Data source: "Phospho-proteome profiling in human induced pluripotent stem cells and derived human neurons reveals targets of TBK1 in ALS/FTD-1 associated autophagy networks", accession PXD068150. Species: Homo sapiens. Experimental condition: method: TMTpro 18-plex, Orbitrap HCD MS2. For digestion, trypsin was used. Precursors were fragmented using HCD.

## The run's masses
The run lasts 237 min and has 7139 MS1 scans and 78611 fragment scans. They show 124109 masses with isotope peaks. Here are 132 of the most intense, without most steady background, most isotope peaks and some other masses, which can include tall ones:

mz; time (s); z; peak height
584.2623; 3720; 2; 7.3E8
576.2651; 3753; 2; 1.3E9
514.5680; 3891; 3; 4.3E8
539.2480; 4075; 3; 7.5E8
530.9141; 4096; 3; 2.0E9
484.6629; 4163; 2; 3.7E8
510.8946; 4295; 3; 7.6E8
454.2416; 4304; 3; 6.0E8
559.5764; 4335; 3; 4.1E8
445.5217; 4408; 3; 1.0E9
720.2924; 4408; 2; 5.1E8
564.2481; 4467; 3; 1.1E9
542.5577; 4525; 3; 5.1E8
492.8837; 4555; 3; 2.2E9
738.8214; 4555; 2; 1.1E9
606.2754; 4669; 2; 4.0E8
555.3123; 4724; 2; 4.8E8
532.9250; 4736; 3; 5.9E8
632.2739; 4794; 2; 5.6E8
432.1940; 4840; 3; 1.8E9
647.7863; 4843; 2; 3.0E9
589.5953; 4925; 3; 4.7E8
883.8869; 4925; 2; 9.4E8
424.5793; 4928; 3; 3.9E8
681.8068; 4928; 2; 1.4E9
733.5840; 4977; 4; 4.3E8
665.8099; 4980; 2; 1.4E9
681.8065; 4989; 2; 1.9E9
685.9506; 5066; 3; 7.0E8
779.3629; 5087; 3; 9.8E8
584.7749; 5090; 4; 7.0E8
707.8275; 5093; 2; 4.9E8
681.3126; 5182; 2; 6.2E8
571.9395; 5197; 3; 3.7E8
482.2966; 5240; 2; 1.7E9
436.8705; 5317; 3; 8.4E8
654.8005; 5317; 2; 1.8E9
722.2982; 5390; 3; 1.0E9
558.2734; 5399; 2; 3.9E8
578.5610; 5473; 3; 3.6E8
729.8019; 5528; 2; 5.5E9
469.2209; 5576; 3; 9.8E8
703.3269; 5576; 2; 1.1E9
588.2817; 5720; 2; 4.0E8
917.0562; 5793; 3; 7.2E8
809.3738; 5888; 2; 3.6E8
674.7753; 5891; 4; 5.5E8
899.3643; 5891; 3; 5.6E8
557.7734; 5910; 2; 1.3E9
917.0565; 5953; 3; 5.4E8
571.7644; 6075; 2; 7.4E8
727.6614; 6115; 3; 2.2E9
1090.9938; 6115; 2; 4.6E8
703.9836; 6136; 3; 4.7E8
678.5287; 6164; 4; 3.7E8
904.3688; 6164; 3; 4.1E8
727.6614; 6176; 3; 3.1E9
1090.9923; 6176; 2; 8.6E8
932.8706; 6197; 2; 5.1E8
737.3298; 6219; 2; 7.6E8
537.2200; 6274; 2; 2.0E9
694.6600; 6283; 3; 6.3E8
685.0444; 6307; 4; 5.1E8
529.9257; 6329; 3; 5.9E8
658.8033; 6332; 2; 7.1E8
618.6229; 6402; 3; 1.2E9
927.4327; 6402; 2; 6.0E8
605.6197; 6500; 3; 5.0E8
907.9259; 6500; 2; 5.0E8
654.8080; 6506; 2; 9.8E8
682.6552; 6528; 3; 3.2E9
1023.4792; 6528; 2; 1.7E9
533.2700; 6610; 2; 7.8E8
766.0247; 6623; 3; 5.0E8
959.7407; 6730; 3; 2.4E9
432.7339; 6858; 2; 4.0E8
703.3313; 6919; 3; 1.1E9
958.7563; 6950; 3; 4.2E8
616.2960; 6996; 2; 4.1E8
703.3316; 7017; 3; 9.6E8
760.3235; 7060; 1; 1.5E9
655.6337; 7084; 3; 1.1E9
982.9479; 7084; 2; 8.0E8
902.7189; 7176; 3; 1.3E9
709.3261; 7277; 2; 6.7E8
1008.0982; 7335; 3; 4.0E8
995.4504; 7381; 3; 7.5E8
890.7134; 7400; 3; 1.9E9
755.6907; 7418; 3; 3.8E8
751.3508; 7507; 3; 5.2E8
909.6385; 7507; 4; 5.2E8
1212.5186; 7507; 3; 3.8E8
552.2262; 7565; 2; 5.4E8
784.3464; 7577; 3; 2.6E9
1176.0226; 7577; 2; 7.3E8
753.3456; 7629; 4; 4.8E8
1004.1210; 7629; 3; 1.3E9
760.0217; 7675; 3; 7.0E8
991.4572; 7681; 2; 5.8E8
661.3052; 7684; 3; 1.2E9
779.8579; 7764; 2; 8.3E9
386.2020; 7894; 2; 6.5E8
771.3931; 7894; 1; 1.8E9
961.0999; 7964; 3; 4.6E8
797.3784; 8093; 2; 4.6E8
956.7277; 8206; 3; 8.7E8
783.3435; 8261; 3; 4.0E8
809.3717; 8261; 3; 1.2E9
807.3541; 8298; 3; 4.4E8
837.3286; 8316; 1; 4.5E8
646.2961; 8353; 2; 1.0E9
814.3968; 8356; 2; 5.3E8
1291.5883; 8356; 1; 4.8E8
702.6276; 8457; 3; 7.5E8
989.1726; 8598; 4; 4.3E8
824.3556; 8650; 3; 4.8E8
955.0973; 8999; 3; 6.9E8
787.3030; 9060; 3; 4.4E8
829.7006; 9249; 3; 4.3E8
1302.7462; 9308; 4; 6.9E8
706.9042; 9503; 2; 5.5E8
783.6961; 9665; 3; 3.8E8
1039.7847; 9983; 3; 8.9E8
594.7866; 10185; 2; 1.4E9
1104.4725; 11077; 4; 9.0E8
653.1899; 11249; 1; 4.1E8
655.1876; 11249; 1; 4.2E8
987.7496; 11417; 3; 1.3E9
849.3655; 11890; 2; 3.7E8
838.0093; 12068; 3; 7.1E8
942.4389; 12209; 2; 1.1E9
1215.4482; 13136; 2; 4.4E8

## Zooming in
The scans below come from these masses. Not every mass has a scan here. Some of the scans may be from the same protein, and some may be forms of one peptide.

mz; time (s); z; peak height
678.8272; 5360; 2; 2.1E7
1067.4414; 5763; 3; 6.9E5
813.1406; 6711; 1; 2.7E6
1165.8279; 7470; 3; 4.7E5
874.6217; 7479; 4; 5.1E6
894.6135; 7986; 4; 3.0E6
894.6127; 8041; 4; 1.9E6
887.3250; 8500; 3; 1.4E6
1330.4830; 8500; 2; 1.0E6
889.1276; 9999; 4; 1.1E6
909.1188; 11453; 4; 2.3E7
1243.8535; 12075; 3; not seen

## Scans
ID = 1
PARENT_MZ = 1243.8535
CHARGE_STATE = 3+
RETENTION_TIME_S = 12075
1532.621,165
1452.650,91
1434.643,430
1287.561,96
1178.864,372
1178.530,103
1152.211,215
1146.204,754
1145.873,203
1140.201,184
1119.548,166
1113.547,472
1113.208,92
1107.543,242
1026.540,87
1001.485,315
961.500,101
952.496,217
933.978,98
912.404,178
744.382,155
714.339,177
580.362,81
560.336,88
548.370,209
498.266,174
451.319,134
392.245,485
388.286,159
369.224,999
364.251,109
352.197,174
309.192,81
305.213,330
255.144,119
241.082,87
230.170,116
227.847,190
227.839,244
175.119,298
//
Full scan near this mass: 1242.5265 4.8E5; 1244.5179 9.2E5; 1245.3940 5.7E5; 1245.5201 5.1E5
Peak assignments: y1 (175.119); y2-NH3 (255.144); tag ion (305.213); y3-NH3 (352.197); a1 (364.251); y3 (369.224); b1 (392.245); y4 (498.266); b3 (560.336); y6 (714.339); b5-H3PO4 (744.382); y8-H3PO4 (912.404); b13-H3PO4^2 (1001.485); y19-H3PO4^2 (1287.561); y13-H3PO4 (1532.621)
Proposed sequence: [TMTpro]-SPAS[Phospho]DSET[Phospho]EDALK[TMTpro]PQIS[Phospho]DS[Phospho]ESEEPPR
Probability: 0.55
Runners-up: [TMTpro]-SPAS[Phospho]DS[Phospho]ETEDALK[TMTpro]PQIS[Phospho]DS[Phospho]ESEEPPR (prob. 0.20); [TMTpro]-SPASDS[Phospho]ET[Phospho]EDALK[TMTpro]PQIS[Phospho]DS[Phospho]ESEEPPR (prob. 0.10); something else (prob. 0.15)

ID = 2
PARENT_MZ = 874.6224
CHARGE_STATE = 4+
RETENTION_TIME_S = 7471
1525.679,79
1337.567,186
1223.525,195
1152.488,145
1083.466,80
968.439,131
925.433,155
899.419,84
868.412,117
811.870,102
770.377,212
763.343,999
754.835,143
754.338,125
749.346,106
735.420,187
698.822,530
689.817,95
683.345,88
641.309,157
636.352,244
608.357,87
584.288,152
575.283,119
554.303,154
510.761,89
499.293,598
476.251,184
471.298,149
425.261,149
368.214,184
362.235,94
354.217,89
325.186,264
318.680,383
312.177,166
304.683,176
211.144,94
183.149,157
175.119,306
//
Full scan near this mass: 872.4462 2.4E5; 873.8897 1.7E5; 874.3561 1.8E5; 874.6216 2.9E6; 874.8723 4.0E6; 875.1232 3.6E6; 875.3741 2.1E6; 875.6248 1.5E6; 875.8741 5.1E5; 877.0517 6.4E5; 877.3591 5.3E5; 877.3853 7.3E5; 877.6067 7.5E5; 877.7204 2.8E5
Peak assignments: y1 (175.119); int PL-CO (183.149); int PL (211.144); y2 (312.177); b3^2 (318.680); int PLN (325.186); b1 (362.235); b4^2 (368.214); y3 (425.261); a2 (471.298); b6^2 (476.251); b2 (499.293); b7-H2O^2 (510.761); y4 (554.303); b8-H2O^2 (575.283); b8^2 (584.288); a3 (608.357); b3 (636.352); b9^2 (641.309); y5 (683.345); b10-H2O^2 (689.817); b10^2 (698.822); b4 (735.420); b11-H2O^2 (754.338); b11-NH3^2 (754.835); b11^2 (763.343); y6 (770.377); b12^2 (811.870); b13^2 (868.412); y7 (899.419); b14^2 (925.433); y8-H3PO4 (968.439); y9-H3PO4 (1083.466); b11 (1525.679)
Proposed sequence: [TMTpro]-GHHVTDSENDEPLNLNAS[Phospho]DS[Phospho]ESEELHR
Probability: 0.99

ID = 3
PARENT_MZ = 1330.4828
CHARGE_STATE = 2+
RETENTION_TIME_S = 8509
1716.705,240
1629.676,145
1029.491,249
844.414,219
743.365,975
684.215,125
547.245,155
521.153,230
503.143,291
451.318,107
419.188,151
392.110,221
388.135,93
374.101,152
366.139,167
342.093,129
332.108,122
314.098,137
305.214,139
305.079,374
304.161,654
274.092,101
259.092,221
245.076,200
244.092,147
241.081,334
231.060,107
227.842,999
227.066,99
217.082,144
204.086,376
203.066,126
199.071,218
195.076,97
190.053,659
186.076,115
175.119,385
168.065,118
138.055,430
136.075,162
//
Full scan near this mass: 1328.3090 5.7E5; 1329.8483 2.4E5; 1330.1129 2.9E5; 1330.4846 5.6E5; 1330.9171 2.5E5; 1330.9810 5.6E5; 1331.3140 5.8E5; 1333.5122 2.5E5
Peak assignments: Imm-Y (136.075); y1 (175.119); b1 (190.053); int SE-H2O (199.071); int DS (203.066); int SE (217.082); int DE-H2O (227.066); int DD (231.060); b2-CH4SO (241.081); int DQ (244.092); int DE (245.076); y2 (304.161); b2 (305.079); int DSE-H2O (314.098); int DSE (332.108); b3-H2O (374.101); b3 (392.110); y3 (419.188); b4-H2O (503.143); b4 (521.153); y4 (547.245); b5 (684.215); y6 (743.365); y7 (844.414); y10 (1029.491)
Proposed sequence: [Acetyl]-M[Oxidation]DSEYYSGDQS[Phospho]DDGGATPVQDER
Probability: 0.70
Runners-up: [Acetyl]-M[Oxidation]DSEYYS[Phospho]GDQSDDGGATPVQDER (prob. 0.25)

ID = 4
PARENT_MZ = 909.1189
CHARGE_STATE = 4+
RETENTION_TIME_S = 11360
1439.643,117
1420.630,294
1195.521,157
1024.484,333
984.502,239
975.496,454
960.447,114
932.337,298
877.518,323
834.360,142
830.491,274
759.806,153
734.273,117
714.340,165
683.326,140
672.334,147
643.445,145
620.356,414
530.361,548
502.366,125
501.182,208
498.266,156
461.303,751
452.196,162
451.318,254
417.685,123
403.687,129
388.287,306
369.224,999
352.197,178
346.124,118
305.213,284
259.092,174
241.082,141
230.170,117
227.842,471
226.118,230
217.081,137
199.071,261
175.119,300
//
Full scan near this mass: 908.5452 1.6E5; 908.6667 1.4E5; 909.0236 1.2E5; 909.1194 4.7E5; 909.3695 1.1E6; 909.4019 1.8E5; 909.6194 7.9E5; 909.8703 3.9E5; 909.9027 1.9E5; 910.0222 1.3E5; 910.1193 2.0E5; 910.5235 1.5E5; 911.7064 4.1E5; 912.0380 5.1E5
Peak assignments: y1 (175.119); tag ion (305.213); int ESE (346.124); y3-NH3 (352.197); y3 (369.224); y4 (498.266); int LPK[TMTpro] (643.445); y6 (714.340); b3 (734.273); y13-H3PO4^2 (759.806); b5-H3PO4 (932.337); b11-H3PO4^2 (960.447); y15-H3PO4^2 (1024.484)
Proposed sequence: [TMTpro]-M[Oxidation]S[Phospho]DS[Phospho]ESEELPK[TMTpro]PQVS[Phospho]DS[Phospho]ESEEPPR
Probability: 0.65
Runners-up: [TMTpro]-M[Oxidation]S[Phospho]DSES[Phospho]EELPK[TMTpro]PQVS[Phospho]DS[Phospho]ESEEPPR (prob. 0.15); something else (prob. 0.20)

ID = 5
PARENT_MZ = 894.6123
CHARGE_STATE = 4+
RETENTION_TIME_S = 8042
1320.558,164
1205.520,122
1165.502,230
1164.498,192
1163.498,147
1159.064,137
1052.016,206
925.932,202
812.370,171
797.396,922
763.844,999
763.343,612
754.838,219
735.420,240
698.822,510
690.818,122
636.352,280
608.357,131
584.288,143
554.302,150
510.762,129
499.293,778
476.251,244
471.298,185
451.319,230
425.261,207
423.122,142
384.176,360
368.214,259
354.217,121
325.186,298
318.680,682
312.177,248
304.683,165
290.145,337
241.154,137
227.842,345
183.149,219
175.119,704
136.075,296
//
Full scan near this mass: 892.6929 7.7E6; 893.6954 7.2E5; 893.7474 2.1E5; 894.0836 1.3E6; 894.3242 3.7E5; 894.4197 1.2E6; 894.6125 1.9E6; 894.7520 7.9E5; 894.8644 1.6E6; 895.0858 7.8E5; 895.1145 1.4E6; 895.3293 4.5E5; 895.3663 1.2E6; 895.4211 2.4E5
Against scan 2, this peptide measures about 79.96 Da heavier. Recurring here: scan 2's b6^2, b8^2, b10^2, b11^2, y1, y2, y3 and y4.
Peak assignments: y1 (175.119); y2 (312.177); b3^2 (318.680); int PLN (325.186); b4^2 (368.214); y3 (425.261); a2 (471.298); b6^2 (476.251); b2 (499.293); b7-H2O^2 (510.762); y4 (554.302); b8^2 (584.288); a3 (608.357); b3 (636.352); b10^2 (698.822); b4 (735.420); b11^2 (763.343); b11^2 13C (763.844)
Proposed sequence: [TMTpro]-GHHVTDSENDEPLNLNAS[Phospho]DS[Phospho]ES[Phospho]EELHR
Probability: 0.80
Runners-up: something else (prob. 0.20)

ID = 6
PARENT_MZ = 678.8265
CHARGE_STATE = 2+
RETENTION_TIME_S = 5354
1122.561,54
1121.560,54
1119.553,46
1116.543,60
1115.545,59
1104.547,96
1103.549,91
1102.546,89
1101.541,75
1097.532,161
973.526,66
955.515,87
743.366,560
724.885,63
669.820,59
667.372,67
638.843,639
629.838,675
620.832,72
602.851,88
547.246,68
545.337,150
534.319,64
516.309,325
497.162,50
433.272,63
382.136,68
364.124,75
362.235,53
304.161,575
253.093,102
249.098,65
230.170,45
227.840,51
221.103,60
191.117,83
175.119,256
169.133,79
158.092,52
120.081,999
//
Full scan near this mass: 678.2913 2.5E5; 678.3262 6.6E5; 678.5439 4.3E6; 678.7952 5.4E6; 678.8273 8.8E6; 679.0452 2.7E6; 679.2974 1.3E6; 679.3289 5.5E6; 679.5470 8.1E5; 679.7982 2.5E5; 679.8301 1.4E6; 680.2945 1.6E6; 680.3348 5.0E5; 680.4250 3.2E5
Peak assignments: y1-NH3 (158.092); y1 (175.119); y2 (304.161); b1 (362.235); b2 (433.272); b3-H3PO4 (516.309); y4 (547.246); precursor-H3PO4^2 (629.838); precursor-H2O^2 (669.820); y6 (743.366); b7-H3PO4 (955.515)
Proposed sequence: [TMTpro]-GAT[Phospho]PVQDER
Probability: 0.99

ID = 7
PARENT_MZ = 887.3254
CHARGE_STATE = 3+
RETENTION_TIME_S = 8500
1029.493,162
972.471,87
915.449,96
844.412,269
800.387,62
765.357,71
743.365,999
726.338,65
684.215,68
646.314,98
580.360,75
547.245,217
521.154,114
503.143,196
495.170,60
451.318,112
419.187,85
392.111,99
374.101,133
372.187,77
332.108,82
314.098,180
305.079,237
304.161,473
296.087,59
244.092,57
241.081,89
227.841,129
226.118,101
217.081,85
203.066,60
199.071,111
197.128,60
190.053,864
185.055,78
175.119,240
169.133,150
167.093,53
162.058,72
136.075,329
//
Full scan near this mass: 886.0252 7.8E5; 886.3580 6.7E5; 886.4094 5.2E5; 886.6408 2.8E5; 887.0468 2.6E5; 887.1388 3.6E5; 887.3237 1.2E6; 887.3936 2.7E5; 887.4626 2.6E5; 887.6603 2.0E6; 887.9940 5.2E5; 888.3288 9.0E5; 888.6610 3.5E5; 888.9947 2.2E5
Against scan 6, the neutral mass is about 1303.32 Da heavier. The peaks in common include scan 6's y1, y2, y4 and y6.
Peak assignments: Imm-Y (136.075); a1 (162.058); int PV-CO (169.133); y1 (175.119); int DS-H2O (185.055); b1 (190.053); int PV (197.128); int SE-H2O (199.071); int DS (203.066); int SE (217.081); b2-CH4SO (241.081); int DQ (244.092); y2 (304.161); b2 (305.079); int DSE-H2O (314.098); int DSE (332.108); y6^2 (372.187); b3-H2O (374.101); b3 (392.111); y3 (419.187); int DSEY (495.170); b4-H2O (503.143); b4 (521.154); y4 (547.245); y5 (646.314); b5 (684.215); y6-NH3 (726.338); y6 (743.365); y7 (844.412); y8 (915.449); y9 (972.471); y10 (1029.493)
Proposed sequence: [Acetyl]-M[Oxidation]DSEYYSGDQS[Phospho]DDGGATPVQDER
Probability: 0.55
Runners-up: [Acetyl]-M[Oxidation]DSEYYS[Phospho]GDQSDDGGATPVQDER (prob. 0.40); [Acetyl]-M[Oxidation]DSEYY[Phospho]SGDQSDDGGATPVQDER (prob. 0.05)

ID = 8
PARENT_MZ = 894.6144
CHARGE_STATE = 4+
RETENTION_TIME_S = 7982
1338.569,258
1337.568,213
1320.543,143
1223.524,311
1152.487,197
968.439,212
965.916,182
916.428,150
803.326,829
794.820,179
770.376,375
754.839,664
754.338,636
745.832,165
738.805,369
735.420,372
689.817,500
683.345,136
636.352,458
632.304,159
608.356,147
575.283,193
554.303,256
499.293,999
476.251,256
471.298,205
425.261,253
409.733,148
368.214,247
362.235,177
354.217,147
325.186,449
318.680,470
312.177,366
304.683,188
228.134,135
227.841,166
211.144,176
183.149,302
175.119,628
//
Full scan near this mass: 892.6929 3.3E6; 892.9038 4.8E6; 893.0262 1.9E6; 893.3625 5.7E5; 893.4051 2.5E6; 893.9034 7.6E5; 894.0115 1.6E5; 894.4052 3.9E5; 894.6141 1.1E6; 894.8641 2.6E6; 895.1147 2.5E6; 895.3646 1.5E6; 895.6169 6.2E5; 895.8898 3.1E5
Compared with scan 2, this peptide measures about 79.97 Da heavier. Shared peaks include that scan's b4^2, b6^2, y1, y2, y3, y4, y5 and y6. Moved by the same mass, divided by the ion's charge: scan 2's b10^2 to 738.805, b11^2 to 803.326.
Peak assignments: y1 (175.119); int PL-CO (183.149); int PL (211.144); int LN (228.134); y2 (312.177); b3^2 (318.680); int PLN (325.186); b1 (362.235); b4^2 (368.214); b5-H2O^2 (409.733); y3 (425.261); a2 (471.298); b6^2 (476.251); b2 (499.293); y4 (554.303); b8-H3PO4^2 (575.283); a3 (608.356); b9-H3PO4^2 (632.304); b3 (636.352); y5 (683.345); b10-H3PO4^2 (689.817); b4 (735.420); b10^2 (738.805); b11-H3PO4^2 (754.338); b11-H3PO4^2 13C (754.839); y6 (770.376); b11-NH3^2 (794.820); b11^2 (803.326); b14-H3PO4^2 (916.428); y8-H3PO4 (968.439)
Proposed sequence: [TMTpro]-GHHVTDS[Phospho]ENDEPLNLNAS[Phospho]DS[Phospho]ESEELHR
Probability: 0.90

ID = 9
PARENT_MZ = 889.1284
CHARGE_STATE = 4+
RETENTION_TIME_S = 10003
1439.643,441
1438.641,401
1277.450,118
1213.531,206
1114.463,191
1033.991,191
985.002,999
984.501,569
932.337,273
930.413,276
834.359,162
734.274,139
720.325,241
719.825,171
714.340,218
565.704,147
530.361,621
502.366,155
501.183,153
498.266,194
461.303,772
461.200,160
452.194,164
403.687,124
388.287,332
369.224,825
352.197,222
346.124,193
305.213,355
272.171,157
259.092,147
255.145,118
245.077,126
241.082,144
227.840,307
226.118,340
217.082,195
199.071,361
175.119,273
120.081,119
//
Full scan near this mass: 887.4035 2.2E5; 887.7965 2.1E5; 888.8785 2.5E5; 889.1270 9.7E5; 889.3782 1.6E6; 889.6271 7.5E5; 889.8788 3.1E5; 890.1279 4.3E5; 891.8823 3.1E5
Peak assignments: y1 (175.119); y2-NH3 (255.145); y2 (272.171); tag ion (305.213); int ESE (346.124); y3-NH3 (352.197); y3 (369.224); y4 (498.266); y6 (714.340); y13-H3PO4^2 (719.825); y13-H3PO4^2 13C (720.325); b3 (734.274); y8 (930.413); b5-H3PO4 (932.337); y15-H3PO4^2 (984.501); y15-H3PO4^2 13C (985.002); y10-H3PO4 (1114.463); y11-H3PO4 (1213.531); b8-H3PO4 (1277.450); y13-H3PO4 (1438.641); y13-H3PO4 13C (1439.643)
Proposed sequence: [TMTpro]-M[Oxidation]S[Phospho]DS[Phospho]ESEELPK[TMTpro]PQVS[Phospho]DSESEEPPR
Probability: 0.75
Runners-up: [TMTpro]-M[Oxidation]S[Phospho]DSES[Phospho]EELPK[TMTpro]PQVS[Phospho]DSESEEPPR (prob. 0.20)

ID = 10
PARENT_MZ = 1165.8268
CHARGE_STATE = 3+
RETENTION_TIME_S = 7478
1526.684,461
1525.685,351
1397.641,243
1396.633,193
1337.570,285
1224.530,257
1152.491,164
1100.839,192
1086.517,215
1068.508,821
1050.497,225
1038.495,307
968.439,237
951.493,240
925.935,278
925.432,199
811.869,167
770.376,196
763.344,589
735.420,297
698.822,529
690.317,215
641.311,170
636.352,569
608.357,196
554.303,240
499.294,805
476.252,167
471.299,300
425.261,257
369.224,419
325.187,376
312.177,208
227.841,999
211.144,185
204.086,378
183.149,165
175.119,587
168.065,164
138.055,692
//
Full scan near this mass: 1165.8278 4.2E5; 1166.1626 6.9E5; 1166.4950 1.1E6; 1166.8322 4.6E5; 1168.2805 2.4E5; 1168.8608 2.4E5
Same neutral mass as scan 2, in a different charge state and at about the same time. Recurring here: scan 2's b11^2, b12^2, b14^2, y1, y2, y3, y4 and y6.
Peak assignments: y1 (175.119); int PL-CO (183.149); int PL (211.144); y2 (312.177); int PLN (325.187); y3 (425.261); a2 (471.299); b6^2 (476.252); b2 (499.294); y4 (554.303); a3 (608.357); b3 (636.352); b9^2 (641.311); b10^2 (698.822); b4 (735.420); b11^2 (763.344); y6 (770.376); b12^2 (811.869); b14^2 (925.432); b14^2 13C (925.935); b6 (951.493); y8-H3PO4 (968.439); b10 (1396.633); b10 13C (1397.641); b11 (1525.685); b11 13C (1526.684)
Proposed sequence: [TMTpro]-GHHVTDSENDEPLNLNAS[Phospho]DS[Phospho]ESEELHR
Probability: 0.95

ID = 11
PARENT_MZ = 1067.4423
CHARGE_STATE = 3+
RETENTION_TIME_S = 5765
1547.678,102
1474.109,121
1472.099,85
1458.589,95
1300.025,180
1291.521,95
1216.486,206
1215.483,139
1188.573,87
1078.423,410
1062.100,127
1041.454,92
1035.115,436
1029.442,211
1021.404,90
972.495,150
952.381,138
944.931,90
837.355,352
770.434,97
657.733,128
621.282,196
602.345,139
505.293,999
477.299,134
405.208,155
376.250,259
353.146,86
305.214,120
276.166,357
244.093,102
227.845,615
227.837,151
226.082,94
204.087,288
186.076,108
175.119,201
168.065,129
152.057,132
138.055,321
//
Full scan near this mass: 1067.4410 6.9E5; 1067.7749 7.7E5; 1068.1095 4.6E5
Peak assignments: y1 (175.119); int EN-H2O (226.082); int EN (244.093); y2 (276.166); tag ion (305.214); b1 (376.250); y3 (405.208); a2 (477.299); b2 (505.293); b3 (602.345); y5 (621.282); b5 (770.434); y7 (837.355); y8 (952.381); b7 (972.495); y9-H3PO4 (1021.404); y10-H3PO4 (1078.423); b9 (1188.573); y11-H3PO4 (1215.483); y11-H3PO4 13C (1216.486)
Proposed sequence: [TMTpro]-AEPPASDSENEDVNQHGS[Phospho]DSESEETR
Probability: 0.99

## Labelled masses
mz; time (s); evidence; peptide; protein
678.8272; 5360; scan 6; [TMTpro]-GAT[Phospho]PVQDER; IWS1
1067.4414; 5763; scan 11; [TMTpro]-AEPPASDSENEDVNQHGS[Phospho]DSESEETR; IWS1
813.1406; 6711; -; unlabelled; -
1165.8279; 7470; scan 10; [TMTpro]-GHHVTDSENDEPLNLNAS[Phospho]DS[Phospho]ESEELHR; IWS1
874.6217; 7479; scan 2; [TMTpro]-GHHVTDSENDEPLNLNAS[Phospho]DS[Phospho]ESEELHR; IWS1
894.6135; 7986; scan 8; [TMTpro]-GHHVTDS[Phospho]ENDEPLNLNAS[Phospho]DS[Phospho]ESEELHR; IWS1
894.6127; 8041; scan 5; [TMTpro]-GHHVTDSENDEPLNLNAS[Phospho]DS[Phospho]ES[Phospho]EELHR (uncertain); IWS1, if the peptide is right
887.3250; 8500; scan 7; [Acetyl]-M[Oxidation]DSEYYSGDQS[Phospho]DDGGATPVQDER (site uncertain); IWS1
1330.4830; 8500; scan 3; [Acetyl]-M[Oxidation]DSEYYSGDQS[Phospho]DDGGATPVQDER (site uncertain); IWS1
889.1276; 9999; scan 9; [TMTpro]-M[Oxidation]S[Phospho]DS[Phospho]ESEELPK[TMTpro]PQVS[Phospho]DSESEEPPR (site uncertain); IWS1
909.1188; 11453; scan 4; [TMTpro]-M[Oxidation]S[Phospho]DS[Phospho]ESEELPK[TMTpro]PQVS[Phospho]DS[Phospho]ESEEPPR (uncertain); IWS1, if the peptide is right
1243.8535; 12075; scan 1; [TMTpro]-SPAS[Phospho]DSET[Phospho]EDALK[TMTpro]PQIS[Phospho]DS[Phospho]ESEEPPR (site uncertain); IWS1

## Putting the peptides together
- Scans 1, 2, 3, 6, 7, 8, 9, 10 and 11: 6 peptides of Protein IWS1 homolog (IWS1, Q96ST2). These scans cover residues 1-23, 63-89, 101-126, 167-192 and 208-231 of its 819 residues. Scans 4 and 5 may belong here too.